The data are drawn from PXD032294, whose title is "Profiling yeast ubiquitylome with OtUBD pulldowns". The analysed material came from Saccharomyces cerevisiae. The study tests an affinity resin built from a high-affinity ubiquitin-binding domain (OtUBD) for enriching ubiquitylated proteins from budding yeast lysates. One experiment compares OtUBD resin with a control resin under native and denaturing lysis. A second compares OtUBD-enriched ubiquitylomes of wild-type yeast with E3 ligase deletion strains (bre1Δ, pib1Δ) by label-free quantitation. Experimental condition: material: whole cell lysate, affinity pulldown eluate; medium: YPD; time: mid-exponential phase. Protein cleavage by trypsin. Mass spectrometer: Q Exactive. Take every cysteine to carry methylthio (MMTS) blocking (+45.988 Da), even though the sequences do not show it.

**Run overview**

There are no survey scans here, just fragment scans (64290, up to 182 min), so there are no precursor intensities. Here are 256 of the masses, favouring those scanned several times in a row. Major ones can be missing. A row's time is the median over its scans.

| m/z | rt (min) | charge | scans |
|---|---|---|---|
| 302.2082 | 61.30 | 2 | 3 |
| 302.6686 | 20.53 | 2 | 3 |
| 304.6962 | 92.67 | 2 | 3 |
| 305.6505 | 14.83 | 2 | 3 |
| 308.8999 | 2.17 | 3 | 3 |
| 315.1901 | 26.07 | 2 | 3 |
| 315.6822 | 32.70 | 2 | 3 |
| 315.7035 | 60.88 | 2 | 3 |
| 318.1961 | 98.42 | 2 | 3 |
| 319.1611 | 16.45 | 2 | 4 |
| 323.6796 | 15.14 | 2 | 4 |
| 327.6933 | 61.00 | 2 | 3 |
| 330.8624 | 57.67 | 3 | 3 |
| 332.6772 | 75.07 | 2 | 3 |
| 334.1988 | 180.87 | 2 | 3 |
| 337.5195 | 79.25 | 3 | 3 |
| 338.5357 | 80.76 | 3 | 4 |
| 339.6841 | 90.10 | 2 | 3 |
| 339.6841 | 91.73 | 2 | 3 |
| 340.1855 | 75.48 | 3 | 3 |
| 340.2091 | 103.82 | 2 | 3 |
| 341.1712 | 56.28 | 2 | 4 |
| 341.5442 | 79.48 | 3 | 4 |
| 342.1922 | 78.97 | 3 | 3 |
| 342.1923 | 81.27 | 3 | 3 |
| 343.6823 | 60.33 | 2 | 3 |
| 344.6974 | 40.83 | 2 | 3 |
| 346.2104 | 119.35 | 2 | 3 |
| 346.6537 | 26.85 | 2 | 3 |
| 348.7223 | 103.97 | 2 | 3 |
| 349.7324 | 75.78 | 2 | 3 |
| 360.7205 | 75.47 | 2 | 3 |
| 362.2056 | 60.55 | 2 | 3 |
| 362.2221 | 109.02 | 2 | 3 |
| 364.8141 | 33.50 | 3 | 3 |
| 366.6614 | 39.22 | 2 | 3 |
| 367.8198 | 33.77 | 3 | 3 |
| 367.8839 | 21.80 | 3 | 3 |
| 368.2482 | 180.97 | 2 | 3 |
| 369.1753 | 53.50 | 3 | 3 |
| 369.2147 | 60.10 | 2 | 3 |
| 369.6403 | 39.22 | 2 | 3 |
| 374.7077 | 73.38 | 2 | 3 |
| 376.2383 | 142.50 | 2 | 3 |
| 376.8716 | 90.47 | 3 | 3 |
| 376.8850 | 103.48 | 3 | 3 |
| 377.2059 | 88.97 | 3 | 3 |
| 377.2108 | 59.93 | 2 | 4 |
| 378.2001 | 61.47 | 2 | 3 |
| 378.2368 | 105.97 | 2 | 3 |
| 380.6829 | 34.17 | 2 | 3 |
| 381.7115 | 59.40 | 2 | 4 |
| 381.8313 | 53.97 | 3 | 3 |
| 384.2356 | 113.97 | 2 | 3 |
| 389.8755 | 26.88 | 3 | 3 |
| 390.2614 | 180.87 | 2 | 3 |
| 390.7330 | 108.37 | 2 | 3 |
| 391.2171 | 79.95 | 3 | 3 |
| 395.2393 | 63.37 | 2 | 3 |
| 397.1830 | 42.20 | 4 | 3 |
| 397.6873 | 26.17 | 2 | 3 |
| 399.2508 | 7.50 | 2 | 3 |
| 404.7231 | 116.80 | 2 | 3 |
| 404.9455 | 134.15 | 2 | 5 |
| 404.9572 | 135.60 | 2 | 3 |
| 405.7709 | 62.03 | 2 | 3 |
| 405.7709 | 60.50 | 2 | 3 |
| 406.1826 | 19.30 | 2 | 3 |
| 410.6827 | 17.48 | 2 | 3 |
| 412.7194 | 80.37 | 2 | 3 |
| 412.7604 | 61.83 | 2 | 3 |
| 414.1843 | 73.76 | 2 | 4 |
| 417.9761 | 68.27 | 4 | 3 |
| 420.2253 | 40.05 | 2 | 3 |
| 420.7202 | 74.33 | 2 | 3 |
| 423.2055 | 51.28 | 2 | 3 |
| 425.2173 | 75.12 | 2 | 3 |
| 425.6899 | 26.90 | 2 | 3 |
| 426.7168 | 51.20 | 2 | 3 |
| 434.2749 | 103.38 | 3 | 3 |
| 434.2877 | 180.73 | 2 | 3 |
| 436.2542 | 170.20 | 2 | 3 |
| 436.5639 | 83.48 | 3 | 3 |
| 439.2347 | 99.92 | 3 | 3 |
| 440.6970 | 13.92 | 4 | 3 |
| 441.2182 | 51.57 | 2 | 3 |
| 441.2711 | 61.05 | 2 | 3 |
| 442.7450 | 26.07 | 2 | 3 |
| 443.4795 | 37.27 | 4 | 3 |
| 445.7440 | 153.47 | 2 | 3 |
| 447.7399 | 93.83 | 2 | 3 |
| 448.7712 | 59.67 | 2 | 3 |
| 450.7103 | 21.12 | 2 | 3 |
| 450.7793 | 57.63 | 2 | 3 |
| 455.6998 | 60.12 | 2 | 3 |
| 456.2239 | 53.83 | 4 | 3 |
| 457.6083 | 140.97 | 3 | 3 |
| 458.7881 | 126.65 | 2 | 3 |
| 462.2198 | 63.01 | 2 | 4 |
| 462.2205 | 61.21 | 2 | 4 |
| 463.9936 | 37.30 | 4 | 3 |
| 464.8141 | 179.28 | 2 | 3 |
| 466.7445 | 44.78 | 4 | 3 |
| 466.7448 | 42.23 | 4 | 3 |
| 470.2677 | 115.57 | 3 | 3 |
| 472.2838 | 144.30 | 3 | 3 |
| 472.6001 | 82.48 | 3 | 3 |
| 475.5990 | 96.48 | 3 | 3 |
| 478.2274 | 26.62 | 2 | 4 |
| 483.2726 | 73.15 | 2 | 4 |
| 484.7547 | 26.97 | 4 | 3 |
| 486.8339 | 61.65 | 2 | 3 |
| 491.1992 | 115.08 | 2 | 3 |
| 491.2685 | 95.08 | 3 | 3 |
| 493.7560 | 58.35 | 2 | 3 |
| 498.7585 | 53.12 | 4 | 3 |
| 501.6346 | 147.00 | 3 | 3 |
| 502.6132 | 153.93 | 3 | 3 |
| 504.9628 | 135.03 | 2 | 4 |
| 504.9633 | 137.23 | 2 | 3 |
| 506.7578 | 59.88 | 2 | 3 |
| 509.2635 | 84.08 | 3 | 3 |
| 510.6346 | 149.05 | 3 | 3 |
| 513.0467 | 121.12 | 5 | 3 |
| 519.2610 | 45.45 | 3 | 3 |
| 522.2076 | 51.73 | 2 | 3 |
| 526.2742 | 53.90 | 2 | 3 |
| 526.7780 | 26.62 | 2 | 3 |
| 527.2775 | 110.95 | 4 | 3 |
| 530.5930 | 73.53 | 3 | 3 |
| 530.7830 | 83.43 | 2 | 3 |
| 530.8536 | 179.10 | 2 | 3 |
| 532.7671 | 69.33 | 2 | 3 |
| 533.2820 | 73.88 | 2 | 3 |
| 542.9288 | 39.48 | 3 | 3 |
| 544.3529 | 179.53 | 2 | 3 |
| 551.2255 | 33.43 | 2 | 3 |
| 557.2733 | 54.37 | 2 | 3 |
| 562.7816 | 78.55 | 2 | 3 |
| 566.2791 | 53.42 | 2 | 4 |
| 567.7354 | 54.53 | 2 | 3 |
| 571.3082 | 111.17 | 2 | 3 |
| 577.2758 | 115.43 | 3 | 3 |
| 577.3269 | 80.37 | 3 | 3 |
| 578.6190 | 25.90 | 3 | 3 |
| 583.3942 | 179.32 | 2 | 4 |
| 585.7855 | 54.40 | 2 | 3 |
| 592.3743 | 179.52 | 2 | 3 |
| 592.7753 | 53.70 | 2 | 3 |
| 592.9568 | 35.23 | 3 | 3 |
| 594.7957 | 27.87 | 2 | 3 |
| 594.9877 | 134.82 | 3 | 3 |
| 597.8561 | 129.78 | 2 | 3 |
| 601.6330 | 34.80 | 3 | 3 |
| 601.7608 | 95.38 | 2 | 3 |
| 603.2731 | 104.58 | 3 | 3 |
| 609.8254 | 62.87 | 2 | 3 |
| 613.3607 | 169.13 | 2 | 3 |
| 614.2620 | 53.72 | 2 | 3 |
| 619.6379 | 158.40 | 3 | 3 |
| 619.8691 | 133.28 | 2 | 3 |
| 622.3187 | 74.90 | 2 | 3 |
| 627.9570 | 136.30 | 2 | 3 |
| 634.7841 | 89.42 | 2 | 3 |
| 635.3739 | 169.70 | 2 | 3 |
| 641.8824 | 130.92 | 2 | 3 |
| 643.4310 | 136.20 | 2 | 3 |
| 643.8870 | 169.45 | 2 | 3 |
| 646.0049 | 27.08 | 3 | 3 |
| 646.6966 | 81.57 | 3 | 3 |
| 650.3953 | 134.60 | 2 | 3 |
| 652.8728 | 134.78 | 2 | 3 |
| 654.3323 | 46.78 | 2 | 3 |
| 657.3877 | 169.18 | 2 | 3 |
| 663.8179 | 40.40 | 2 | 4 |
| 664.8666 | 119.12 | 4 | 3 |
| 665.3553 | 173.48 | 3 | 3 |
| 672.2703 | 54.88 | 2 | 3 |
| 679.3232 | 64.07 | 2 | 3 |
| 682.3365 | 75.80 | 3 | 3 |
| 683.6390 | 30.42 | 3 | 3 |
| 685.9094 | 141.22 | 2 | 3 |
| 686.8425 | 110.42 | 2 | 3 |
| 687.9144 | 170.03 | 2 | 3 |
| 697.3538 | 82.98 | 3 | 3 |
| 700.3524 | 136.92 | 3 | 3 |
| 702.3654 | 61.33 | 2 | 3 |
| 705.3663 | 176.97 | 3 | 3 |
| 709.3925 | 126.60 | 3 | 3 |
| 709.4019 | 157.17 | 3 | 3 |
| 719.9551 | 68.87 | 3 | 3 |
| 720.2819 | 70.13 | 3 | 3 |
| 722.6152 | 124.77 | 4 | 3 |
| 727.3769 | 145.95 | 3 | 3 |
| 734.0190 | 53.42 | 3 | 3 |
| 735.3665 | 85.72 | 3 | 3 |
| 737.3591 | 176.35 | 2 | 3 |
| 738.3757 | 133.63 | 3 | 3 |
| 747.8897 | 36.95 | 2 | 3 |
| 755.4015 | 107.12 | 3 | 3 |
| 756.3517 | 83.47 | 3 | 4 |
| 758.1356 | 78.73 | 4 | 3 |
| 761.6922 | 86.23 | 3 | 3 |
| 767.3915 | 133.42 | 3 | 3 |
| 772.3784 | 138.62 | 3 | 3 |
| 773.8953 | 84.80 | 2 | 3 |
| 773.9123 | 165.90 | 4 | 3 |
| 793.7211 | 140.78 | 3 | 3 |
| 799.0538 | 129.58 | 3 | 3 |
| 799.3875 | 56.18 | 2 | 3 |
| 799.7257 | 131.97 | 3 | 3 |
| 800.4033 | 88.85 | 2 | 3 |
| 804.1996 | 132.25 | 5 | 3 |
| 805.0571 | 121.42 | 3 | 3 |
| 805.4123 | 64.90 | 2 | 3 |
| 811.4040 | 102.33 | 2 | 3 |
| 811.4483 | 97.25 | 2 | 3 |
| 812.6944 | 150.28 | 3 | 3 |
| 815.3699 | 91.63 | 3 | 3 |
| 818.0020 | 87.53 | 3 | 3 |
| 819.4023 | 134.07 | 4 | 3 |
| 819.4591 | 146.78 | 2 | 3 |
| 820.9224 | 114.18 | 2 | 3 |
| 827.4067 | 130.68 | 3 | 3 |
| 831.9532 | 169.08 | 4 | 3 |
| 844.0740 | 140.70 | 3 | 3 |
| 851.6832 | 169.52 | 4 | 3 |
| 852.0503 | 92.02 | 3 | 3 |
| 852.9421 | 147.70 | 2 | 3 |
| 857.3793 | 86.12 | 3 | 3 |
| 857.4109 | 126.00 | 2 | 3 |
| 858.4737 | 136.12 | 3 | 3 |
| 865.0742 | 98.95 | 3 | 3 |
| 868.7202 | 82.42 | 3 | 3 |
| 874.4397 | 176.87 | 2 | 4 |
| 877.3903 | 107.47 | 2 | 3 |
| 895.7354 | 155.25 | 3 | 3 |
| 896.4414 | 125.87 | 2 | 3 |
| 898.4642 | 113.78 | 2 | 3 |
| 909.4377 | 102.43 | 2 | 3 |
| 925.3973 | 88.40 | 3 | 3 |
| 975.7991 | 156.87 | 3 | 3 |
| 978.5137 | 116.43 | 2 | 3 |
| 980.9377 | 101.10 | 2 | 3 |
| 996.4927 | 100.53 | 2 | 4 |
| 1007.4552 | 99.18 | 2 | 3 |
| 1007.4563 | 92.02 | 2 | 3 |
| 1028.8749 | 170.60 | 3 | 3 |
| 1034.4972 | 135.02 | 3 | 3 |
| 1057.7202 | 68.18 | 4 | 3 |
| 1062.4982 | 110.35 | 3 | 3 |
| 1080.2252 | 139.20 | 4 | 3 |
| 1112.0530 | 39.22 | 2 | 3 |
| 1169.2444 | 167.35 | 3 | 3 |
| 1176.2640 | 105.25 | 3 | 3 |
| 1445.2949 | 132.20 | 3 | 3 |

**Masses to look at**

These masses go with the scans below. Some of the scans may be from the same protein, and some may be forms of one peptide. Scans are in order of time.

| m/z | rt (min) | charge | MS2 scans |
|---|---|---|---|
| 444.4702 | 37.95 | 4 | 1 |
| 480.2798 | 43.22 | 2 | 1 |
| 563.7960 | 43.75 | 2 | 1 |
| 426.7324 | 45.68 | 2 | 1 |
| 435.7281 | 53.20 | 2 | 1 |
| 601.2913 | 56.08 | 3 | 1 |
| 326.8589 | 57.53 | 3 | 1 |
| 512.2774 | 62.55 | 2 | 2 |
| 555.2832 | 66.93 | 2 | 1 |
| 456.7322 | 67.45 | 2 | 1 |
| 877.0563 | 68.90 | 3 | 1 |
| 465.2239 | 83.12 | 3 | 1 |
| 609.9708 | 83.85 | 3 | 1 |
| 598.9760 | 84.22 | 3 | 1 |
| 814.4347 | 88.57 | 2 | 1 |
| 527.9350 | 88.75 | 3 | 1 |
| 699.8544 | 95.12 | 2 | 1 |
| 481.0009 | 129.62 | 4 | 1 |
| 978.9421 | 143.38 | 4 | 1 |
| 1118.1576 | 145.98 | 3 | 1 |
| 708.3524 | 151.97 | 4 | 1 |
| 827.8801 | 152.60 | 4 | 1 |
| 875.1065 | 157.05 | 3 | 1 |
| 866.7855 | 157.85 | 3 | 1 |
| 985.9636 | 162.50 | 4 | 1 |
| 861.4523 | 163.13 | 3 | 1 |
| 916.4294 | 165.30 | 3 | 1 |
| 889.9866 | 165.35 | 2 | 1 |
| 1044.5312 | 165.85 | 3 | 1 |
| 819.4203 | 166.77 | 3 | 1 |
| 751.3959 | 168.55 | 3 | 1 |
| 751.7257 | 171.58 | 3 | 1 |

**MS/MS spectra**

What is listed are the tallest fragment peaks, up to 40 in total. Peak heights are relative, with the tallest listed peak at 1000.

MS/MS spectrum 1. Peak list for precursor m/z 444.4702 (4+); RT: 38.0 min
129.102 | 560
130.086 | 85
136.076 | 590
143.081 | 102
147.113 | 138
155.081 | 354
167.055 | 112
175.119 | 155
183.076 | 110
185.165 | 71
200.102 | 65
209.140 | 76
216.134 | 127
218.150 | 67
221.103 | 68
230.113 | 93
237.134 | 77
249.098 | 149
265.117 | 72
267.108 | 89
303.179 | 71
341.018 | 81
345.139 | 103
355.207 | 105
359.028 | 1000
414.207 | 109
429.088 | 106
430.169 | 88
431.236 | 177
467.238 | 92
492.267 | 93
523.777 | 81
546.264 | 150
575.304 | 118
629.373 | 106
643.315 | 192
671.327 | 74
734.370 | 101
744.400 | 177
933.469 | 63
Proposed sequence: EAYEHVLAQNQHHAK
Est. probability: 0.99
Source protein: General transcriptional corepressor CYC8 (CYC8, P14922)
Identified fragments: [(129.10, "y1-H2O"), (130.09, "y1-NH3"), (136.08, "imm. Y"), (147.11, "y1"), (183.08, "b2-H2O"), (218.15, "y2"), (355.21, "y3"), (430.17, "YEH internal"), (467.24, "y8^2+"), (492.27, "y4"), (523.78, "y9^2+"), (734.37, "y6"), (933.47, "y8")]

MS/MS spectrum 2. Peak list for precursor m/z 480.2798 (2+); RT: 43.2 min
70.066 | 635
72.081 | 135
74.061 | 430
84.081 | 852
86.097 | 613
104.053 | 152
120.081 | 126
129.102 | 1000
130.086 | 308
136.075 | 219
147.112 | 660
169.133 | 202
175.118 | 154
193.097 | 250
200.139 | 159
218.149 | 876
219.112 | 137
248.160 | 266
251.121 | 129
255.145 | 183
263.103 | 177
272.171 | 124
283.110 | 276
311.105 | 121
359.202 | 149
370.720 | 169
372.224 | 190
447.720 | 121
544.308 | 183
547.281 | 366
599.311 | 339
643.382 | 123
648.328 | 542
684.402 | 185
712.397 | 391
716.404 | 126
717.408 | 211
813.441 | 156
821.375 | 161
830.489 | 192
Proposed sequence: ERLEALTK
Est. probability: 0.90
Source protein: General transcriptional corepressor CYC8 (CYC8, P14922)
Identified fragments: [(74.06, "imm. T"), (84.08, "imm. K-NH3"), (86.10, "imm. L/I"), (129.10, "y1-H2O"), (130.09, "y1-NH3"), (147.11, "y1"), (248.16, "y2"), (599.31, "b5"), (684.40, "a6"), (712.40, "b6"), (813.44, "b7")]

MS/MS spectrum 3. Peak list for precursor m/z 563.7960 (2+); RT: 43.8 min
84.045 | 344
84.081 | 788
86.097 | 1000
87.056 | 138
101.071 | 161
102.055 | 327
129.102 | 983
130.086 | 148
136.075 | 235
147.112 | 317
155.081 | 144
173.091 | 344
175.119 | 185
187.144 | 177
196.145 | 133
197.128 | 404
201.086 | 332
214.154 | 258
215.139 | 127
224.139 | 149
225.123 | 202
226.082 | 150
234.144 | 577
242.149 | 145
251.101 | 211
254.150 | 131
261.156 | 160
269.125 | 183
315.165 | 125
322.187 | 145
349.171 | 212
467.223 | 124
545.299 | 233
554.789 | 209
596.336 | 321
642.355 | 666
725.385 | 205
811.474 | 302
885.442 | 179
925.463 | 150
Proposed sequence: QLENPGNINK
Est. probability: 0.99
Source protein: General transcriptional corepressor CYC8 (CYC8, P14922)
Identified fragments: [(84.05, "imm. E-H2O"), (84.08, "imm. K-NH3"), (86.10, "imm. L/I"), (87.06, "imm. N"), (101.07, "a1"), (102.06, "imm. E"), (129.10, "y1-H2O"), (130.09, "y1-NH3"), (147.11, "y1"), (214.15, "a2"), (224.14, "b2-H2O"), (225.12, "b2-NH3"), (242.15, "b2"), (261.16, "y2"), (269.13, "NPG internal"), (467.22, "b4-H2O"), (545.30, "y5"), (554.79, "precursor-H2O^2+"), (642.36, "y6"), (885.44, "y8")]

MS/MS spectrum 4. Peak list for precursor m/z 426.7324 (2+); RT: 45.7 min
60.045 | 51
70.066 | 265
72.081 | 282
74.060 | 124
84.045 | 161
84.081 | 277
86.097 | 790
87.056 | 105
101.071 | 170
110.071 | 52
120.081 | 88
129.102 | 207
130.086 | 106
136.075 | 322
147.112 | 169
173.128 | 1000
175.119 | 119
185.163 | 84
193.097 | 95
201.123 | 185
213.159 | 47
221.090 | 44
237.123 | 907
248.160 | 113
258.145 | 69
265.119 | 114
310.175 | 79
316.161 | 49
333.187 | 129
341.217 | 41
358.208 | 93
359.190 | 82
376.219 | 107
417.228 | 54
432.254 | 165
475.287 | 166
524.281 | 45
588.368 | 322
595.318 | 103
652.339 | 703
Proposed sequence: SLGYVASR
Est. probability: 0.99
Source protein: ER-derived vesicles protein ERV41 (ERV41, Q04651)
Identified fragments: [(60.05, "a1"), (72.08, "imm. V"), (86.10, "imm. L/I"), (136.08, "imm. Y"), (173.13, "a2"), (175.12, "y1"), (193.10, "GY-CO internal"), (201.12, "b2"), (221.09, "GY internal"), (258.15, "b3"), (316.16, "y3-NH3"), (333.19, "y3"), (432.25, "y4"), (595.32, "y5"), (652.34, "y6")]

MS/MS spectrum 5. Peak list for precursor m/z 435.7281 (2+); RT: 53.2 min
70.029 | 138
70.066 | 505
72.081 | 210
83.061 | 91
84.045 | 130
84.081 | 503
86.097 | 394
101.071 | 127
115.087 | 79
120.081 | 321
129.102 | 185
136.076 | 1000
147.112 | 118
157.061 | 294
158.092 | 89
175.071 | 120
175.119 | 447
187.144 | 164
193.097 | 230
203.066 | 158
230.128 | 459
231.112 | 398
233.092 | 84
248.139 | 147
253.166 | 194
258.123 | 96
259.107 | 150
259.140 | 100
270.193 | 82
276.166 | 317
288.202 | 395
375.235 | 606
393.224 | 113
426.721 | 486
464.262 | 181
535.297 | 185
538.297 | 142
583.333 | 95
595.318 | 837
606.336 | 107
Proposed sequence: QFGYVTR
Est. probability: 0.99
Source protein: Lysine-specific permease (LYP1, P32487)
Identified fragments: [(72.08, "imm. V"), (84.05, "imm. Q-NH3"), (101.07, "a1"), (120.08, "imm. F"), (136.08, "imm. Y"), (158.09, "y1-NH3"), (175.12, "y1"), (248.14, "a2"), (258.12, "b2-H2O"), (259.11, "b2-NH3"), (259.14, "y2-NH3"), (276.17, "y2"), (375.24, "y3"), (426.72, "precursor-H2O^2+"), (538.30, "y4"), (595.32, "y5")]

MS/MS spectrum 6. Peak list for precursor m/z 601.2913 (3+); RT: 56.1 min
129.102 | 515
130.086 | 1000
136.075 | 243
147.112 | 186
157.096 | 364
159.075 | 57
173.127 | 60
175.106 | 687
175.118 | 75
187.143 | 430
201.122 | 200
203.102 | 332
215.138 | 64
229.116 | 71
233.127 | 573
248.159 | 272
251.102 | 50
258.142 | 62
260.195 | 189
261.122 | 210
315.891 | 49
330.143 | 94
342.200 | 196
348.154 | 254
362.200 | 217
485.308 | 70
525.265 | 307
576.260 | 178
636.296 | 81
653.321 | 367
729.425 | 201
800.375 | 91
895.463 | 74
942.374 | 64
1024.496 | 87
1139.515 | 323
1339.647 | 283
Proposed sequence: TTPYSIDEK[GG]QYNTK
Est. probability: 0.90
Source protein: Lysine-specific permease (LYP1, P32487)
Identified fragments: [(129.10, "y1-H2O"), (130.09, "y1-NH3"), (136.08, "imm. Y"), (147.11, "y1"), (173.13, "SI-CO internal"), (175.11, "a2"), (201.12, "SI internal"), (203.10, "b2"), (229.12, "ID internal"), (233.13, "PY-CO internal"), (248.16, "y2"), (251.10, "YS internal"), (261.12, "PY internal"), (330.14, "PYS-H2O internal"), (348.15, "PYS internal"), (362.20, "y3"), (525.27, "y4"), (576.26, "PYSID internal"), (636.30, "y5-NH3"), (653.32, "y5"), (800.38, "y12^2+"), (895.46, "y6"), (1024.50, "y7"), (1139.52, "y8"), (1339.65, "y10")]

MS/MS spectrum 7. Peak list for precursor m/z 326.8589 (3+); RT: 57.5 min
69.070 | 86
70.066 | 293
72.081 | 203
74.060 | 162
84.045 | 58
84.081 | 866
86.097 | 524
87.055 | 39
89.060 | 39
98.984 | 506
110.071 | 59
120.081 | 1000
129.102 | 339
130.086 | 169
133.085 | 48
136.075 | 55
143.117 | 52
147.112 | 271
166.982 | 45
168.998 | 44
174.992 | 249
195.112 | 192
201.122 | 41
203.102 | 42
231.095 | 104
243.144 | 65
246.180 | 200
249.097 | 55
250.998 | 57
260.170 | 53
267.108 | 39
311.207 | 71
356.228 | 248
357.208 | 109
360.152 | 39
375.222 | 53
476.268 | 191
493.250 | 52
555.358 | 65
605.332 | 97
Proposed sequence: KGGIFTEVK
Est. probability: 0.99
Source protein: Ubiquitin-activating enzyme E1 1 (UBA1, P22515)
Identified fragments: [(72.08, "imm. V"), (74.06, "y1^2+"), (84.05, "imm. E-H2O"), (84.08, "imm. K-NH3"), (86.10, "imm. L/I"), (120.08, "imm. F"), (129.10, "y1-H2O"), (130.09, "y1-NH3"), (147.11, "y1"), (203.10, "TE-CO internal"), (231.10, "TE internal"), (243.14, "b3"), (246.18, "y2"), (356.23, "b4"), (357.21, "y3-H2O"), (375.22, "y3"), (476.27, "y4"), (605.33, "y5-H2O")]

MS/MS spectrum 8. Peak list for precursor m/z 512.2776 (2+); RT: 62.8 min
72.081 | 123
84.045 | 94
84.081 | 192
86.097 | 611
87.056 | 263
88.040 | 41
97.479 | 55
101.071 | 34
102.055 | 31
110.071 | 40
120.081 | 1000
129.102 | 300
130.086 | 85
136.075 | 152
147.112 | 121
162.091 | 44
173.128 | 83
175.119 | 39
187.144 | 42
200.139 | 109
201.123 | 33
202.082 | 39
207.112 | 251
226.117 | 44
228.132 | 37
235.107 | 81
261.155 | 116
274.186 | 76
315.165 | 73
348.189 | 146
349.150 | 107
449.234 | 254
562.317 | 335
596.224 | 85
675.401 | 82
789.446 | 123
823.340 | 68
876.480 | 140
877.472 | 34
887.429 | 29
Proposed sequence: FSNIITSNK
Est. probability: 0.99
Source protein: Lysine-specific permease (LYP1, P32487)
Identified fragments: [(84.08, "imm. K-NH3"), (86.10, "imm. L/I"), (87.06, "imm. N"), (120.08, "imm. F"), (129.10, "y1-H2O"), (130.09, "y1-NH3"), (147.11, "y1"), (200.14, "NI-CO internal"), (202.08, "SN internal"), (207.11, "a2"), (228.13, "NI internal"), (235.11, "b2"), (261.16, "y2"), (315.17, "SNI internal"), (348.19, "y3"), (349.15, "b3"), (449.23, "y4"), (562.32, "y5"), (675.40, "y6"), (789.45, "y7"), (876.48, "y8")]

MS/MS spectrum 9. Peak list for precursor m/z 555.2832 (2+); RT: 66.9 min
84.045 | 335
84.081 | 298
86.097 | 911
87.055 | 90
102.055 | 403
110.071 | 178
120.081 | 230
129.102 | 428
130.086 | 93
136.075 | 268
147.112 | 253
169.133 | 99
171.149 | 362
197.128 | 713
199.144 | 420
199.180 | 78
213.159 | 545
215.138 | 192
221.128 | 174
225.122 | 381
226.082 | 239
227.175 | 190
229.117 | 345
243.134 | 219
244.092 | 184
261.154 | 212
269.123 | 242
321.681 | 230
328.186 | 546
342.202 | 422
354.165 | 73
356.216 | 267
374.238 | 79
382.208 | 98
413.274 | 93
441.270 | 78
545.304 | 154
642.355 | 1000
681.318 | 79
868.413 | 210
Relative to scan 3, the neutral mass is about 17.03 Da lighter. The peaks in common include that scan's y1, y2, y5 and y6. Shifted by that mass: scan 3's b2 to 225.12.
Proposed sequence: [Gln->pyro-Glu]-QLENPGNINK
Est. probability: 0.99
Source protein: General transcriptional corepressor CYC8 (CYC8, P14922)
Identified fragments: [(84.05, "a1"), (84.08, "imm. K-NH3"), (86.10, "imm. L/I"), (87.06, "imm. N"), (102.06, "imm. E"), (129.10, "y1-H2O"), (130.09, "y1-NH3"), (147.11, "y1"), (197.13, "a2"), (215.14, "LE-CO internal"), (225.12, "b2"), (226.08, "EN-H2O internal"), (243.13, "LE internal"), (244.09, "EN internal"), (261.15, "y2"), (269.12, "NPG internal"), (321.68, "y6^2+"), (354.17, "b3"), (374.24, "y3"), (382.21, "PGNI internal"), (545.30, "y5"), (642.36, "y6"), (868.41, "y8-NH3")]

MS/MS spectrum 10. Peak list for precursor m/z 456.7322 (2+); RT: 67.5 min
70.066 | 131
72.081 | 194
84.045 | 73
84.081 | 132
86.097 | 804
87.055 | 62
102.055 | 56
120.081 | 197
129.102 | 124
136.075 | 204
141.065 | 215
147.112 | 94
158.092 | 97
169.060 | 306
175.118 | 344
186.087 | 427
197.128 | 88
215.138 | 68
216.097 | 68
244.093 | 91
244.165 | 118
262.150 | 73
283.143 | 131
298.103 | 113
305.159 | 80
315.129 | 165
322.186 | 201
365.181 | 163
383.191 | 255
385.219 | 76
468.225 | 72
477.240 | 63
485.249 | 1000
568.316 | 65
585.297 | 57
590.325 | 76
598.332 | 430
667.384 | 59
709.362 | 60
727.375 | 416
Proposed sequence: ANEIYFR
Est. probability: 0.99
Source protein: General transcriptional corepressor CYC8 (CYC8, P14922)
Identified fragments: [(84.05, "imm. E-H2O"), (86.10, "imm. L/I"), (87.06, "imm. N"), (102.06, "imm. E"), (120.08, "imm. F"), (136.08, "imm. Y"), (158.09, "a2"), (169.06, "b2-NH3"), (175.12, "y1"), (186.09, "b2"), (216.10, "NE-CO internal"), (244.09, "NE internal"), (298.10, "b3-NH3"), (305.16, "y2-NH3"), (315.13, "b3"), (322.19, "y2"), (468.23, "y3-NH3"), (485.25, "y3"), (598.33, "y4"), (709.36, "y5-H2O"), (727.38, "y5")]

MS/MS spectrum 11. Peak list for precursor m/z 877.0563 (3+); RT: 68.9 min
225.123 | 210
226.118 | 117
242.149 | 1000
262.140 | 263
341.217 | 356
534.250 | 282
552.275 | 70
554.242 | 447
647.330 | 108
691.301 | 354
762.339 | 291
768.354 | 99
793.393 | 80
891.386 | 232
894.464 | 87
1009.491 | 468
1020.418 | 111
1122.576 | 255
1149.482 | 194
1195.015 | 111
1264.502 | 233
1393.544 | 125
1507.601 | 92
Proposed sequence: LQVVSHETDINEDEEEAHYEDK
Est. probability: 0.99
Source protein: Lysine-specific permease (LYP1, P32487)
Identified fragments: [(225.12, "b2-NH3"), (242.15, "b2"), (262.14, "y2"), (341.22, "b3"), (554.24, "y4"), (691.30, "y5"), (762.34, "y6"), (891.39, "y7"), (894.46, "b8"), (1009.49, "b9"), (1020.42, "y8"), (1122.58, "b10"), (1149.48, "y9"), (1264.50, "y10"), (1393.54, "y11"), (1507.60, "y12")]

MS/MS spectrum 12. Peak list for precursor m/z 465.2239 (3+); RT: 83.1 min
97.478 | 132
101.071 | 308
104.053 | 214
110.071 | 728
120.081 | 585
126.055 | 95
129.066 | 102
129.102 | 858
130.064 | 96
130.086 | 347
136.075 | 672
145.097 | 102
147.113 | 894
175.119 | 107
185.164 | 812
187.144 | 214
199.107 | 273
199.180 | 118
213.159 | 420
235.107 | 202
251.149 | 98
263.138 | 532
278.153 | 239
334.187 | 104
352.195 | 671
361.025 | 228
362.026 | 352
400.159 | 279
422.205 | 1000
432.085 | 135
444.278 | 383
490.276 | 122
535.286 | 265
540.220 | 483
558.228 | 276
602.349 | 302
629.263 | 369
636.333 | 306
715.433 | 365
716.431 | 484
Proposed sequence: DFHSAAQTLGSMK with an M+1 precursor
Est. probability: 0.99
Source protein: Vacuolar membrane protein PEP3 (PEP3, P27801)
Identified fragments: [(101.07, "imm. Q"), (104.05, "imm. M"), (110.07, "imm. H"), (120.08, "imm. F"), (129.10, "y1-H2O"), (130.09, "y1-NH3"), (147.11, "y1"), (235.11, "a2"), (278.15, "y2"), (400.16, "b3"), (422.21, "y4"), (535.29, "y5"), (540.22, "b5-H2O"), (558.23, "b5"), (629.26, "b6"), (636.33, "y6")]

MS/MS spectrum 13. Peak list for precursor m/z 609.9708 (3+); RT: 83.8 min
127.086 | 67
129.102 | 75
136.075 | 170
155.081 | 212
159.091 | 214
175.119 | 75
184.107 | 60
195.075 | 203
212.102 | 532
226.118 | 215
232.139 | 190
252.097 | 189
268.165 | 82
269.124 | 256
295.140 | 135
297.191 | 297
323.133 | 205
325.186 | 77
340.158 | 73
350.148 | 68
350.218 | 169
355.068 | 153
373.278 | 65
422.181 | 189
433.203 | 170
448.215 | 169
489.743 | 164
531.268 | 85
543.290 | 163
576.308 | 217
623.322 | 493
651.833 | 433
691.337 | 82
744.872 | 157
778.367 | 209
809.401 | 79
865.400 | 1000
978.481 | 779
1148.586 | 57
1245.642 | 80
Proposed sequence: NPGAWGPGIISSDKSEGR
Est. probability: 0.99
Source protein: Lysine-specific permease (LYP1, P32487)
Identified fragments: [(127.09, "PG-CO internal"), (155.08, "PG internal"), (159.09, "imm. W"), (175.12, "y1"), (184.11, "a2"), (195.08, "b2-NH3"), (212.10, "b2"), (226.12, "PGA internal"), (232.14, "y2"), (252.10, "b3-NH3"), (268.17, "PGI internal"), (269.12, "b3"), (323.13, "b4-NH3"), (325.19, "GPGI internal"), (340.16, "b4"), (433.20, "y8^2+"), (448.22, "y4"), (489.74, "y9^2+"), (576.31, "y5"), (623.32, "y12^2+"), (651.83, "y13^2+"), (691.34, "y6"), (744.87, "y14^2+"), (778.37, "y7"), (865.40, "y8"), (978.48, "y9"), (1148.59, "y11"), (1245.64, "y12")]

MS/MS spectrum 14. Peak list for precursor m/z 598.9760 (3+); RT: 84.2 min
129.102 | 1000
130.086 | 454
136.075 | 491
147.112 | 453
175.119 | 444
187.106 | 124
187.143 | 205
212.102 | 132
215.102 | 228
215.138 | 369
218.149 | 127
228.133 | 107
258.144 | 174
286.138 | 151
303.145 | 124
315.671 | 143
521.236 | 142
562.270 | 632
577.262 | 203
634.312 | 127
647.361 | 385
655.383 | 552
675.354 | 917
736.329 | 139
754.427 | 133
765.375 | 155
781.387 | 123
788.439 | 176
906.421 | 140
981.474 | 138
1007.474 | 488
Proposed sequence: GRFSNIITSNKWDEK
Est. probability: 0.90
Source protein: Lysine-specific permease (LYP1, P32487)
Identified fragments: [(129.10, "y1-H2O"), (130.09, "y1-NH3"), (147.11, "y1"), (258.14, "y2-H2O"), (562.27, "b5"), (577.26, "y4"), (647.36, "a6"), (675.35, "b6"), (788.44, "b7"), (906.42, "y7"), (1007.47, "y8")]

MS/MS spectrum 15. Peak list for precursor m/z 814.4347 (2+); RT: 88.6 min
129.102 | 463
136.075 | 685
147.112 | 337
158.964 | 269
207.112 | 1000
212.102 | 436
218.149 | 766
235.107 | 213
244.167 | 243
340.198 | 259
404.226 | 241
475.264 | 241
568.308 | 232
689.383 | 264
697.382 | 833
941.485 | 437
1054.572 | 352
Proposed sequence: SFPNKIDHTIAWAK
Est. probability: 0.99
Source protein: Ubiquitin-activating enzyme E1 1 (UBA1, P22515)
Identified fragments: [(129.10, "y1-H2O"), (147.11, "y1"), (207.11, "a2"), (212.10, "PN internal"), (218.15, "y2"), (235.11, "b2"), (340.20, "PNK internal"), (404.23, "y3"), (475.26, "y4"), (568.31, "PNKID internal"), (697.38, "y12^2+"), (941.49, "y8"), (1054.57, "y9")]

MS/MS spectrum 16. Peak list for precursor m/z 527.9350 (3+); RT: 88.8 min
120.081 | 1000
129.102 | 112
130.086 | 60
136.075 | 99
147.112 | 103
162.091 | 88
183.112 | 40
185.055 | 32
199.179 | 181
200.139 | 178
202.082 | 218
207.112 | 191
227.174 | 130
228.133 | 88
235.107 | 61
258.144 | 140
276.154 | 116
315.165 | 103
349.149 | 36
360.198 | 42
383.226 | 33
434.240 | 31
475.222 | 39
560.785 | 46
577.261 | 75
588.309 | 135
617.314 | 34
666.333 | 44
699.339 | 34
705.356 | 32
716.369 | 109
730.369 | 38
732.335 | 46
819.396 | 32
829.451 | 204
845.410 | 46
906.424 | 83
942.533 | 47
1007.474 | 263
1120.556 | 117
Against scan 14, this peptide measures about 213.12 Da lighter. Shared peaks include that scan's y1, y4, y7 and y8. Shifted by that mass: that scan's b5 to 349.15 (b3 here).
Proposed sequence: FSNIITSNKWDEK
Est. probability: 0.99
Source protein: Lysine-specific permease (LYP1, P32487)
Identified fragments: [(120.08, "imm. F"), (129.10, "y1-H2O"), (130.09, "y1-NH3"), (147.11, "y1"), (199.18, "II-CO internal"), (200.14, "NI-CO internal"), (202.08, "SN internal"), (207.11, "a2"), (227.17, "II internal"), (228.13, "NI internal"), (235.11, "b2"), (258.14, "y2-H2O"), (276.15, "y2"), (315.17, "SNI internal"), (349.15, "b3"), (560.79, "y9^2+"), (577.26, "y4"), (705.36, "y5"), (819.40, "y6"), (906.42, "y7"), (1007.47, "y8"), (1120.56, "y9")]

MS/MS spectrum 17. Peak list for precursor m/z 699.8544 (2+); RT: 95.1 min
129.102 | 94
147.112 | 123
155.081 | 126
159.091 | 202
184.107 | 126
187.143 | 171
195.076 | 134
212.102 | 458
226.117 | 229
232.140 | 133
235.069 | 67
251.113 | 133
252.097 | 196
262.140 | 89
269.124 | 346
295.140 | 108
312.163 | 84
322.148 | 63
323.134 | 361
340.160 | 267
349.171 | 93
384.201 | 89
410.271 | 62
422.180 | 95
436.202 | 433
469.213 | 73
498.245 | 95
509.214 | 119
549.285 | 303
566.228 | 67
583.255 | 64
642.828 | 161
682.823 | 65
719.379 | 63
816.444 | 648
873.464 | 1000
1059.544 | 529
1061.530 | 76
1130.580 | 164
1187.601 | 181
Against scan 13, the neutral mass is about 429.20 Da lighter. Shared peaks include that scan's b2, b3 and b4. Shifted by that mass: scan 13's y5 to 147.11 (y1 here), y6 to 262.14 (y2 here), y7 to 349.17 (y3 here), y8 to 436.20 (y4 here), y9 to 549.29 (y5 here).
Proposed sequence: NPGAWGPGIISSDK
Est. probability: 0.99
Source protein: Lysine-specific permease (LYP1, P32487) (or a close relative)
Identified fragments: [(129.10, "y1-H2O"), (147.11, "y1"), (155.08, "PG internal"), (159.09, "imm. W"), (184.11, "a2"), (195.08, "b2-NH3"), (212.10, "b2"), (226.12, "PGA internal"), (251.11, "b3-H2O"), (252.10, "b3-NH3"), (262.14, "y2"), (269.12, "b3"), (312.16, "a4"), (322.15, "b4-H2O"), (323.13, "b4-NH3"), (340.16, "b4"), (349.17, "y3"), (436.20, "y4"), (509.21, "b5-NH3"), (549.29, "y5"), (566.23, "b6-NH3"), (583.26, "b6"), (642.83, "y13^2+"), (816.44, "y8"), (873.46, "y9"), (1059.54, "y10"), (1130.58, "y11"), (1187.60, "y12")]

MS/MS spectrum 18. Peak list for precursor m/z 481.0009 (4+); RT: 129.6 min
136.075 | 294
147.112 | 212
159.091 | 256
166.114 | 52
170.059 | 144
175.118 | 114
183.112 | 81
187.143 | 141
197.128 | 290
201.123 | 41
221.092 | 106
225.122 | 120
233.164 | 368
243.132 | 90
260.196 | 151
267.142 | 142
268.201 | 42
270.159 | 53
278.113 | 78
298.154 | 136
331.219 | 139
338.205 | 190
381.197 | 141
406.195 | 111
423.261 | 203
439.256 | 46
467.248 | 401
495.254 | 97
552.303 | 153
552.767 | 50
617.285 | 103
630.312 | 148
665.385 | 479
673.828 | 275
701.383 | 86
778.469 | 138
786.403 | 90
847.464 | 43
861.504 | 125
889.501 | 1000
Proposed sequence: FIWKLEDIDIDSDRR
Est. probability: 0.99
Source protein: Lysine-specific permease (LYP1, P32487)
Identified fragments: [(159.09, "imm. W"), (166.11, "y2^2+"), (175.12, "y1"), (233.16, "a2"), (267.14, "y4^2+"), (331.22, "y2"), (381.20, "y6^2+"), (495.25, "y8^2+"), (552.77, "y9^2+"), (617.29, "y10^2+"), (673.83, "y11^2+")]

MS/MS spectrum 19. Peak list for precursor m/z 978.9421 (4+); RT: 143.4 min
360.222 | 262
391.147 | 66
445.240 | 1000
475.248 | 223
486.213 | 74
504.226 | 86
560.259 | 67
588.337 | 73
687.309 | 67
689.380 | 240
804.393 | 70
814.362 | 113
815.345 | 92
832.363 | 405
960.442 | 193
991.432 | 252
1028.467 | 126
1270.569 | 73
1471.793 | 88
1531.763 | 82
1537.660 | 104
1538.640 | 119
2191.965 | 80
Proposed sequence: WDEKQNNIGEQSMQELPEDQIEHEMEAIDPSNK with an M+1 precursor
Est. probability: 0.60
Source protein: Lysine-specific permease (LYP1, P32487), if the peptide is right
Identified fragments: [(445.24, "y4"), (486.21, "EDQI internal"), (560.26, "y5"), (687.31, "b5"), (991.43, "y17^2+"), (1028.47, "b8"), (1270.57, "y11")]

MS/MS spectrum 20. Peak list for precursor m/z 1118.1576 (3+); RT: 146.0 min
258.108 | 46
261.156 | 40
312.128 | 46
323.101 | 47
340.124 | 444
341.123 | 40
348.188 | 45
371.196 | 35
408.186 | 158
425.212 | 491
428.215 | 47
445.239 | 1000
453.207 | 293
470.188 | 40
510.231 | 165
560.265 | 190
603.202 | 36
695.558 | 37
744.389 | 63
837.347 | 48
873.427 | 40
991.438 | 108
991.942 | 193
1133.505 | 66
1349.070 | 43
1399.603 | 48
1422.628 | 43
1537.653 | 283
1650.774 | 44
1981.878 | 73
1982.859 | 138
Proposed sequence: [Gln->pyro-Glu]-QNNIGEQSM[Oxidation]QELPEDQIEHEMEAIDPSNK
Est. probability: 0.90
Source protein: Lysine-specific permease (LYP1, P32487)
Identified fragments: [(258.11, "EQ internal"), (261.16, "y2"), (312.13, "a3"), (323.10, "b3-NH3"), (340.12, "b3"), (348.19, "y3"), (425.21, "a4"), (428.22, "y4-NH3"), (445.24, "y4"), (453.21, "b4"), (470.19, "PEDQ internal"), (510.23, "b5"), (560.27, "y5"), (744.39, "y7"), (837.35, "b8-NH3"), (873.43, "y8"), (991.44, "y17^2+"), (991.94, "y17^2+ isotope"), (1133.51, "y10"), (1349.07, "y23-NH3^2+"), (1399.60, "y12"), (1537.65, "b27-H2O^2+"), (1981.88, "y17")]

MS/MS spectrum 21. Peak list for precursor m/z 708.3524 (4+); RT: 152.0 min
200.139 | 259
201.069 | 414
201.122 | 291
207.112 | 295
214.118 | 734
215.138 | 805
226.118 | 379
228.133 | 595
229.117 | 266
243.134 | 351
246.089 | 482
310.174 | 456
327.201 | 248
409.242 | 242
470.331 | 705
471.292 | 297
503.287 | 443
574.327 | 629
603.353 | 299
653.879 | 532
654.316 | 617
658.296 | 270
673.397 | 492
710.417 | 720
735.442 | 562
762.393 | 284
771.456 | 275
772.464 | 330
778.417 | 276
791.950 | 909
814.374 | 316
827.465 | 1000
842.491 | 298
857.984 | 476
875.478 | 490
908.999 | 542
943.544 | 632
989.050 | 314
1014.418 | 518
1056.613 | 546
Proposed sequence: APTPLEFDIYNNDHFHFVVAGASLR
Est. probability: 0.90
Source protein: Ubiquitin-activating enzyme E1 1 (UBA1, P22515)
Identified fragments: [(503.29, "y5"), (574.33, "y6"), (673.40, "y7"), (772.46, "y8"), (814.37, "b14^2+"), (1056.61, "y10")]

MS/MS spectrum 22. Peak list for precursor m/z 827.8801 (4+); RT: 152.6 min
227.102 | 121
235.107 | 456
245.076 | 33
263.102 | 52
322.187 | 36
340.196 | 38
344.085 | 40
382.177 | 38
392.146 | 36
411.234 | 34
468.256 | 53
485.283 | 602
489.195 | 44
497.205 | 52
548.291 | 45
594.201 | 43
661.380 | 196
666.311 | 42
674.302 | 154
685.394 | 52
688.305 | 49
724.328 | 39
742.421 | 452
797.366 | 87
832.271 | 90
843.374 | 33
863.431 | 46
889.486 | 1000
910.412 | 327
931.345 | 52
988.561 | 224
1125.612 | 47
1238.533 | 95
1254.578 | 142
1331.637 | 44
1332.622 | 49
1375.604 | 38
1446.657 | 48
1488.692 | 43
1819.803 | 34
Proposed sequence: SFFDESDPNKAHLPEFN[Deamidated]GCHVFGSIPVNR with an M+1 precursor
Est. probability: 0.90
Source protein: ER-derived vesicles protein ERV41 (ERV41, Q04651)
Identified fragments: [(227.10, "PE internal"), (235.11, "b2"), (245.08, "DE internal"), (263.10, "FD internal"), (322.19, "AHL internal"), (340.20, "PNK internal"), (344.09, "GCH internal"), (382.18, "b3"), (392.15, "FDE internal"), (411.23, "PNKA internal"), (468.26, "y4-NH3"), (485.28, "y4"), (489.20, "PEFN[Deamidated] internal"), (497.21, "b4"), (548.29, "PNKAH internal"), (661.38, "PNKAHL internal"), (666.31, "y12^2+"), (685.39, "y6"), (688.31, "b12^2+"), (742.42, "y7"), (797.37, "y14^2+"), (889.49, "y8"), (910.41, "y16^2+"), (988.56, "y9"), (1125.61, "y10"), (1238.53, "b11"), (1331.64, "y12"), (1332.62, "y24-H2O^2+"), (1375.60, "b12"), (1446.66, "y13"), (1488.69, "b13"), (1819.80, "y16")]

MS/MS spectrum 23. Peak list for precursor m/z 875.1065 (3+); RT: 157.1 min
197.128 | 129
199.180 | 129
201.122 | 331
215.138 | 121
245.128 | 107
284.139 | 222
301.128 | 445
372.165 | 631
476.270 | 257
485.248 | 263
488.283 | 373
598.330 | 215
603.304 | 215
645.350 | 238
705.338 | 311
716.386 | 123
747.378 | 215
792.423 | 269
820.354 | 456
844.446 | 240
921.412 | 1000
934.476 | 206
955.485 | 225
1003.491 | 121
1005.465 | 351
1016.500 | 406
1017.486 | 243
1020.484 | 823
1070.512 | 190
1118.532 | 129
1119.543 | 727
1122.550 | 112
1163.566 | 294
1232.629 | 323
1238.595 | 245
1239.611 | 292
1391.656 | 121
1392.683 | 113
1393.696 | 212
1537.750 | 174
Proposed sequence: NWALLGLGSGSDGYIVVTDNDSIEK
Est. probability: 0.90
Source protein: Ubiquitin-activating enzyme E1 1 (UBA1, P22515)
Identified fragments: [(201.12, "VT internal"), (301.13, "b2"), (372.17, "b3"), (476.27, "y4"), (485.25, "b4"), (598.33, "b5"), (705.34, "y6"), (921.41, "y8"), (1020.48, "y9"), (1119.54, "y10"), (1232.63, "y11"), (1391.66, "b14")]

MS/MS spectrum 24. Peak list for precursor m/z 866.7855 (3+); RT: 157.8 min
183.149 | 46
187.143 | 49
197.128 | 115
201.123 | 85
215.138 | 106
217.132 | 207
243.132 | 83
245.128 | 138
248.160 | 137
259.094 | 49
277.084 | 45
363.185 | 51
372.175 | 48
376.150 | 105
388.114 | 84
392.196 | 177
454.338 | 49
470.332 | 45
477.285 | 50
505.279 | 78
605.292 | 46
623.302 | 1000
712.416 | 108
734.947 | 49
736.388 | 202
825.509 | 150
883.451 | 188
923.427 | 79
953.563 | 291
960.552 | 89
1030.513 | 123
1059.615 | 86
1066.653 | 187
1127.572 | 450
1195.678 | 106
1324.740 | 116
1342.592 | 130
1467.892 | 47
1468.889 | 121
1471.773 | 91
Proposed sequence: KLVLEELQLEEM[Oxidation]PFFIPYDTK
Est. probability: 0.99
Source protein: ER-derived vesicles protein ERV41 (ERV41, Q04651)
Identified fragments: [(215.14, "LE-CO internal"), (217.13, "PF-CO internal"), (243.13, "LE internal"), (245.13, "PF internal"), (248.16, "y2"), (259.09, "EE internal"), (277.08, "EM[Oxidation] internal"), (363.19, "y3"), (372.18, "LEE internal"), (376.15, "PYD internal"), (392.20, "PFF internal"), (454.34, "b4"), (477.29, "b8^2+"), (505.28, "PFFI internal"), (605.29, "y5-H2O"), (623.30, "y5"), (712.42, "b6"), (736.39, "y6"), (825.51, "b7"), (883.45, "y7"), (953.56, "b8"), (1030.51, "y8"), (1066.65, "b9"), (1127.57, "y9"), (1195.68, "b10"), (1324.74, "b11"), (1471.77, "b12")]

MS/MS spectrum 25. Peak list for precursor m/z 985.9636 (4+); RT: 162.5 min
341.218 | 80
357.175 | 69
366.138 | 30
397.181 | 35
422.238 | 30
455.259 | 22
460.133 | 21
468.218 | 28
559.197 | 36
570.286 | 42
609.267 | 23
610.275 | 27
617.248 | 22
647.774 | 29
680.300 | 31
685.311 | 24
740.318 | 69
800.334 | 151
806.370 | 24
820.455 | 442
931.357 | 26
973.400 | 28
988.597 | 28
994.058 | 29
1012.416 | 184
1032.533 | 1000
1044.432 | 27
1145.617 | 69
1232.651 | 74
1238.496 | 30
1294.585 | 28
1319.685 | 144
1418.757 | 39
Proposed sequence: IQVNDDDPDPNANAANGSDEIDQLVSSLPDPSTLAGFK with an M+1 precursor
Est. probability: 0.45
Other contenders: IQVNDDDPDPNANAAN[Deamidated]GSDEIDQLVSSLPDPSTLAGFK, probability 0.40
Deamidation and a 13C precursor both add about 1 Da.
Source protein: Ubiquitin-activating enzyme E1 1 (UBA1, P22515)
Identified fragments (best match): [(341.22, "b3"), (357.18, "IDQ internal"), (397.18, "PNAN internal"), (422.24, "y4"), (455.26, "b4"), (468.22, "PNANA internal"), (570.29, "b5"), (685.31, "b6"), (800.33, "b7"), (820.46, "y8"), (1012.42, "b9"), (1032.53, "y10"), (1145.62, "y11"), (1232.65, "y12"), (1319.69, "y13"), (1418.76, "y14")]

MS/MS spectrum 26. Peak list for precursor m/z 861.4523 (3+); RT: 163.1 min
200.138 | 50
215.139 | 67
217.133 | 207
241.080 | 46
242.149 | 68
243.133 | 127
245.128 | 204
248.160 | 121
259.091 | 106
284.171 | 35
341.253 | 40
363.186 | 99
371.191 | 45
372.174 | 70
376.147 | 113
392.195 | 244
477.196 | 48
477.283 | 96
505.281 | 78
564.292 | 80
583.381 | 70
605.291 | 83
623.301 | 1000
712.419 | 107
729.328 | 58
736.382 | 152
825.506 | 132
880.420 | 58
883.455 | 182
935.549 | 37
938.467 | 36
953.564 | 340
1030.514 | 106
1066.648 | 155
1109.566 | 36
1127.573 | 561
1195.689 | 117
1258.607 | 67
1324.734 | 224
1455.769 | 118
Against scan 24, this peptide measures about 16.00 Da lighter. The peaks in common include scan 24's b11, y2, y3, y5, y6, y7, y8 and y9. Shifted by that mass: that scan's b12 to 1455.77.
Proposed sequence: KLVLEELQLEEMPFFIPYDTK
Est. probability: 0.99
Source protein: ER-derived vesicles protein ERV41 (ERV41, Q04651)
Identified fragments: [(215.14, "LE-CO internal"), (217.13, "PF-CO internal"), (241.08, "EE-H2O internal"), (242.15, "LQ internal"), (243.13, "LE internal"), (245.13, "PF internal"), (248.16, "y2"), (259.09, "EE internal"), (341.25, "b3"), (363.19, "y3"), (371.19, "ELQ internal"), (372.17, "LEE internal"), (376.15, "PYD internal"), (392.20, "PFF internal"), (477.20, "PYDT internal"), (477.28, "b8^2+"), (505.28, "PFFI internal"), (564.29, "y9^2+"), (583.38, "b5"), (605.29, "y5-H2O"), (623.30, "y5"), (712.42, "b6"), (736.38, "y6"), (825.51, "b7"), (883.46, "y7"), (935.55, "b8-H2O"), (953.56, "b8"), (1030.51, "y8"), (1066.65, "b9"), (1109.57, "y9-H2O"), (1127.57, "y9"), (1195.69, "b10"), (1258.61, "y10"), (1324.73, "b11"), (1455.77, "b12")]

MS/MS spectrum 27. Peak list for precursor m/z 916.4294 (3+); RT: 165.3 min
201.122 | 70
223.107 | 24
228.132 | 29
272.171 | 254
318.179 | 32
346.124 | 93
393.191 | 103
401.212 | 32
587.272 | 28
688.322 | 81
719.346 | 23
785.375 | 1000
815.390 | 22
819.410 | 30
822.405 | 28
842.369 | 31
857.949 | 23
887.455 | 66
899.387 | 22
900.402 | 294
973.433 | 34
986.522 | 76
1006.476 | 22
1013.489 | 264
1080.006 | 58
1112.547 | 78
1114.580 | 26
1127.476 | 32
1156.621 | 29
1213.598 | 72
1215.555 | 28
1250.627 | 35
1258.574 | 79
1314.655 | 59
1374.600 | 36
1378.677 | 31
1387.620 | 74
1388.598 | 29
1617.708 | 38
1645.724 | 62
Proposed sequence: GLFGNTFVDLGDEFTVLDPTGEEPR, carrying a sodium ion in place of a proton (+21.982 Da) at an undetermined site
Est. probability: 0.90
Source protein: Ubiquitin-activating enzyme E1 1 (UBA1, P22515)
Identified fragments: [(201.12, "TV internal"), (272.17, "y2"), (318.18, "b3"), (393.19, "y7^2+"), (401.21, "y3"), (587.27, "y5"), (688.32, "y6"), (719.35, "b7-H2O"), (785.38, "y7"), (842.37, "y15^2+"), (900.40, "y8"), (1013.49, "y9"), (1112.55, "y10"), (1213.60, "y11"), (1215.56, "y22^2+"), (1258.57, "b12"), (1617.71, "b15-H2O")]

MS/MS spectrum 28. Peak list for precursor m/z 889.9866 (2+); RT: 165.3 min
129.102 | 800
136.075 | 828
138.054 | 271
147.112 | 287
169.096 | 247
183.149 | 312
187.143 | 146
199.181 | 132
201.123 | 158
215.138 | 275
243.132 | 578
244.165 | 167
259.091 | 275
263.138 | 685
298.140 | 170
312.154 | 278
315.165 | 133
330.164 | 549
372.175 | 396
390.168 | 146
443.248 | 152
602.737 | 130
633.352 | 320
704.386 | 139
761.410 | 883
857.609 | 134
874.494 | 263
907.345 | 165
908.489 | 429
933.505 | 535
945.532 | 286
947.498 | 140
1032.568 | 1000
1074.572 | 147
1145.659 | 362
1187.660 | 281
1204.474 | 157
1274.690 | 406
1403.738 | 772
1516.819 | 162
Proposed sequence: KYVVSNLEVLEELFP
Est. probability: 0.90
Source protein: Uncharacterized protein YMR130W (YMR130W, Q04223)
Identified fragments: [(136.08, "imm. Y"), (263.14, "y2"), (315.17, "SNL internal"), (372.18, "LEE internal"), (933.51, "b8"), (1032.57, "b9"), (1145.66, "b10"), (1274.69, "b11"), (1403.74, "b12"), (1516.82, "b13")]

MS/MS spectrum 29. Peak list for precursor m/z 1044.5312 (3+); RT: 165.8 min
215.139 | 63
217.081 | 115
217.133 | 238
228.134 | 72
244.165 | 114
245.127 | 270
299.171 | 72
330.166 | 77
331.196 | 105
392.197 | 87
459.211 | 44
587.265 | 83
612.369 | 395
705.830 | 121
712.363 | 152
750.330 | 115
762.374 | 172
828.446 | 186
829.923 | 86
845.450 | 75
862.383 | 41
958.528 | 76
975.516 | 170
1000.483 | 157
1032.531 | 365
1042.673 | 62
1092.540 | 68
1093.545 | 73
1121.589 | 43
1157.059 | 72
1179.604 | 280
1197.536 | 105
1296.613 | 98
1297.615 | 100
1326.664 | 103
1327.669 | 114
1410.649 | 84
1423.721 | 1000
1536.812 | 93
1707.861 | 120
Proposed sequence: TDIEQYKN[Deamidated]GFVNLALPFFGFSEPIASPK with an M+1 precursor
Est. probability: 0.90
Source protein: Ubiquitin-activating enzyme E1 1 (UBA1, P22515)
Identified fragments: [(217.08, "b2"), (217.13, "PF-CO internal"), (228.13, "NL internal"), (244.17, "y2"), (245.13, "PF internal"), (299.17, "NLA internal"), (330.17, "b3"), (331.20, "y3"), (392.20, "PFF internal"), (459.21, "b4"), (587.27, "b5"), (612.37, "y6"), (705.83, "b12^2+"), (712.36, "y13^2+"), (750.33, "b6"), (762.37, "b13^2+"), (828.45, "y8"), (958.53, "y18-H2O^2+"), (975.52, "y9"), (1032.53, "y10"), (1179.60, "y11"), (1197.54, "b10"), (1296.61, "b11"), (1297.62, "b11 isotope"), (1326.66, "y12"), (1327.67, "y24-H2O^2+"), (1410.65, "b12"), (1423.72, "y13"), (1536.81, "y14"), (1707.86, "b15")]

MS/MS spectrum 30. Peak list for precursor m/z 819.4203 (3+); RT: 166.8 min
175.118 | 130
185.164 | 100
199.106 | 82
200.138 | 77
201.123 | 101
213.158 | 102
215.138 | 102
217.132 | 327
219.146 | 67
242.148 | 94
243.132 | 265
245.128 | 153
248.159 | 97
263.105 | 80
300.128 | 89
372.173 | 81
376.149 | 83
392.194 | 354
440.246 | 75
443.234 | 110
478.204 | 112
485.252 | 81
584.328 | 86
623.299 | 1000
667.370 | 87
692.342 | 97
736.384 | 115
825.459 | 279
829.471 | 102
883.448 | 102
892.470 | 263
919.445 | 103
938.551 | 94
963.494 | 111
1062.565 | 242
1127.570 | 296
Proposed sequence: LVLEELQLEEMPFFIPYDTK with an M+2 precursor
Est. probability: 0.90
Source protein: ER-derived vesicles protein ERV41 (ERV41, Q04651)
Identified fragments: [(185.16, "a2"), (213.16, "b2"), (248.16, "y2"), (372.17, "LEE internal"), (376.15, "PYD internal"), (392.19, "PFF internal"), (584.33, "b5"), (623.30, "y5"), (736.38, "y6"), (825.46, "b7"), (883.45, "y7"), (938.55, "b8"), (1127.57, "y9")]

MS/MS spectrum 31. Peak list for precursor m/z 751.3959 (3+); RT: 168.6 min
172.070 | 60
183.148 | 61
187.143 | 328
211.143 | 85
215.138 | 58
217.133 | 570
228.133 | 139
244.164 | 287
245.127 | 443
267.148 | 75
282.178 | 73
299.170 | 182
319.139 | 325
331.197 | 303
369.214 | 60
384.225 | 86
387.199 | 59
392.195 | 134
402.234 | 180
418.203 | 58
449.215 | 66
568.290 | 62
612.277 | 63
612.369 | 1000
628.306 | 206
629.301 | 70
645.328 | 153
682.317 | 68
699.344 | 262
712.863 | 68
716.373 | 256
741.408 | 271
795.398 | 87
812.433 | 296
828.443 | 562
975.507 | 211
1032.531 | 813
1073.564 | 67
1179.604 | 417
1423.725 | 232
Proposed sequence: NGFVNLALPFFGFSEPIASPK
Est. probability: 0.99
Source protein: Ubiquitin-activating enzyme E1 1 (UBA1, P22515)
Identified fragments: [(172.07, "b2"), (183.15, "LP-CO internal"), (211.14, "LP internal"), (217.13, "PF-CO internal"), (228.13, "NL internal"), (244.16, "y2"), (245.13, "PF internal"), (282.18, "ALP internal"), (299.17, "NLA internal"), (319.14, "b3"), (331.20, "y3"), (369.21, "PIAS internal"), (384.23, "y4-H2O"), (392.20, "PFF internal"), (402.23, "y4"), (418.20, "b4"), (449.22, "PFFG internal"), (612.37, "y6"), (628.31, "b6-NH3"), (645.33, "b6"), (699.34, "b7-NH3"), (716.37, "b7"), (741.41, "y7"), (812.43, "b8-NH3"), (828.44, "y8"), (975.51, "y9"), (1032.53, "y10"), (1073.56, "b10"), (1179.60, "y11"), (1423.73, "y13")]

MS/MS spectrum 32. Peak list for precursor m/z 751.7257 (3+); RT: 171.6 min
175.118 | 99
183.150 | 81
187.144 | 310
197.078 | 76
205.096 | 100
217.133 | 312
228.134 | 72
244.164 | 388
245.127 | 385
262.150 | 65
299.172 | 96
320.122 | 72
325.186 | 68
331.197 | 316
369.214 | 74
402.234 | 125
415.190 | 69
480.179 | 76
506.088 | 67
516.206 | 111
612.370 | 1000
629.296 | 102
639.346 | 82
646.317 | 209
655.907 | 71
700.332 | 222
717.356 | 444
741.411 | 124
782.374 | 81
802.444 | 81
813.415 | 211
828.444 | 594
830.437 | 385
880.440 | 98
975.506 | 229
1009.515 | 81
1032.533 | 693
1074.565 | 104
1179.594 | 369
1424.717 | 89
Relative to scan 31, the neutral mass is about 0.99 Da heavier. Shared peaks include that scan's y3, y4, y6, y7, y8, y9, y10 and y11. Moved by the same mass: scan 31's b3 to 320.12, b6 to 646.32, b7 to 717.36, b10 to 1074.57.
Proposed sequence: N[Deamidated]GFVNLALPFFGFSEPIASPK
Est. probability: 0.90
Source protein: Ubiquitin-activating enzyme E1 1 (UBA1, P22515)
Identified fragments: [(205.10, "GF internal"), (217.13, "PF-CO internal"), (228.13, "NL internal"), (244.16, "y2"), (245.13, "PF internal"), (299.17, "NLA internal"), (320.12, "b3"), (331.20, "y3"), (369.21, "PIAS internal"), (402.23, "y4"), (516.21, "b5-NH3"), (612.37, "y6"), (629.30, "b6-NH3"), (646.32, "b6"), (700.33, "b7-NH3"), (717.36, "b7"), (741.41, "y7"), (802.44, "a8"), (813.42, "b8-NH3"), (828.44, "y8"), (830.44, "b8"), (975.51, "y9"), (1032.53, "y10"), (1074.57, "b10"), (1179.59, "y11")]

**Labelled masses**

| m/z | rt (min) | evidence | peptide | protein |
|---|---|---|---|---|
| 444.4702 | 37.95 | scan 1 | EAYEHVLAQNQHHAK | CYC8 |
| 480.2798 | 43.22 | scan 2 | ERLEALTK | CYC8 |
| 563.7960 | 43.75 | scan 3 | QLENPGNINK | CYC8 |
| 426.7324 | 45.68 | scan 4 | SLGYVASR | ERV41 |
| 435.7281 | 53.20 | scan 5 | QFGYVTR | LYP1 |
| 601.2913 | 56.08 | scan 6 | TTPYSIDEK[GG]QYNTK | LYP1 |
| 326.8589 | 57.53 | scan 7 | KGGIFTEVK | UBA1 |
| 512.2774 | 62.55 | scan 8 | FSNIITSNK | LYP1 |
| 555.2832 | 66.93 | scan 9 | [Gln->pyro-Glu]-QLENPGNINK | CYC8 |
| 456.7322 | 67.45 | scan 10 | ANEIYFR | CYC8 |
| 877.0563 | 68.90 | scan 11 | LQVVSHETDINEDEEEAHYEDK | LYP1 |
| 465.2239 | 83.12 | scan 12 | DFHSAAQTLGSMK with an M+1 precursor | PEP3 |
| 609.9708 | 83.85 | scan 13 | NPGAWGPGIISSDKSEGR | LYP1 |
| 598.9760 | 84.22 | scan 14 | GRFSNIITSNKWDEK | LYP1 |
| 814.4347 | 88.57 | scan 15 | SFPNKIDHTIAWAK | UBA1 |
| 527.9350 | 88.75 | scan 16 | FSNIITSNKWDEK | LYP1 |
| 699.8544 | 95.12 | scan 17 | NPGAWGPGIISSDK | LYP1 (or a close relative) |
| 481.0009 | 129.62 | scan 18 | FIWKLEDIDIDSDRR | LYP1 |
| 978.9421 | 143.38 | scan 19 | WDEKQNNIGEQSMQELPEDQIEHEMEAIDPSNK with an M+1 precursor (uncertain) | LYP1, if the peptide is right |
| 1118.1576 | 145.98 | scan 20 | [Gln->pyro-Glu]-QNNIGEQSM[Oxidation]QELPEDQIEHEMEAIDPSNK | LYP1 |
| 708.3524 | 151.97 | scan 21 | APTPLEFDIYNNDHFHFVVAGASLR | UBA1 |
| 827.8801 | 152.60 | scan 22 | SFFDESDPNKAHLPEFN[Deamidated]GCHVFGSIPVNR with an M+1 precursor | ERV41 |
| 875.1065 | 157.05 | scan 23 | NWALLGLGSGSDGYIVVTDNDSIEK | UBA1 |
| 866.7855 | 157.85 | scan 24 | KLVLEELQLEEM[Oxidation]PFFIPYDTK | ERV41 |
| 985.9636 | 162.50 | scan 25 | IQVNDDDPDPNANAANGSDEIDQLVSSLPDPSTLAGFK with an M+1 precursor (uncertain) | UBA1 |
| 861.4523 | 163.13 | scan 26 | KLVLEELQLEEMPFFIPYDTK | ERV41 |
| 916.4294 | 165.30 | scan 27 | GLFGNTFVDLGDEFTVLDPTGEEPR and a sodium ion in place of a proton (+21.982 Da), position not fixed by the fragments | UBA1 |
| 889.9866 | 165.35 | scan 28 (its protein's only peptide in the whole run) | KYVVSNLEVLEELFP | YMR130W (rests on one peptide) |
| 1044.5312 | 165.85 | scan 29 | TDIEQYKN[Deamidated]GFVNLALPFFGFSEPIASPK with an M+1 precursor | UBA1 |
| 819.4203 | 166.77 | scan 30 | LVLEELQLEEMPFFIPYDTK with an M+2 precursor | ERV41 |
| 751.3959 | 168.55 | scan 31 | NGFVNLALPFFGFSEPIASPK | UBA1 |
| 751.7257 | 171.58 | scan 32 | N[Deamidated]GFVNLALPFFGFSEPIASPK | UBA1 |

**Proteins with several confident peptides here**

- Scans 1, 2, 3, 9 and 10: 4 peptides of General transcriptional corepressor CYC8 (CYC8, P14922). These scans cover residues 186-192, 245-259 and 403-420 of its 966 residues.
- Scans 4, 22, 24, 26 and 30: 4 peptides of ER-derived vesicles protein ERV41 (ERV41, Q04651). These scans cover residues 92-112, 144-172 and 183-190 of its 352 residues.
- Scans 5, 6, 8, 11, 13, 14, 16, 17, 18 and 20: 10 peptides of Lysine-specific permease (LYP1, P32487). These scans cover residues 2-59, 83-104, 287-304, 435-441 and 573-587 of its 611 residues. 1 of the peptides could also come from a close relative. Scan 19 may belong here too.
- Scans 7, 15, 21, 23, 25, 27, 29, 31 and 32: 8 peptides of Ubiquitin-activating enzyme E1 1 (UBA1, P22515). These scans cover residues 158-182, 251-259, 452-476, 604-617, 714-738, 778-815 and 889-916 of its 1024 residues.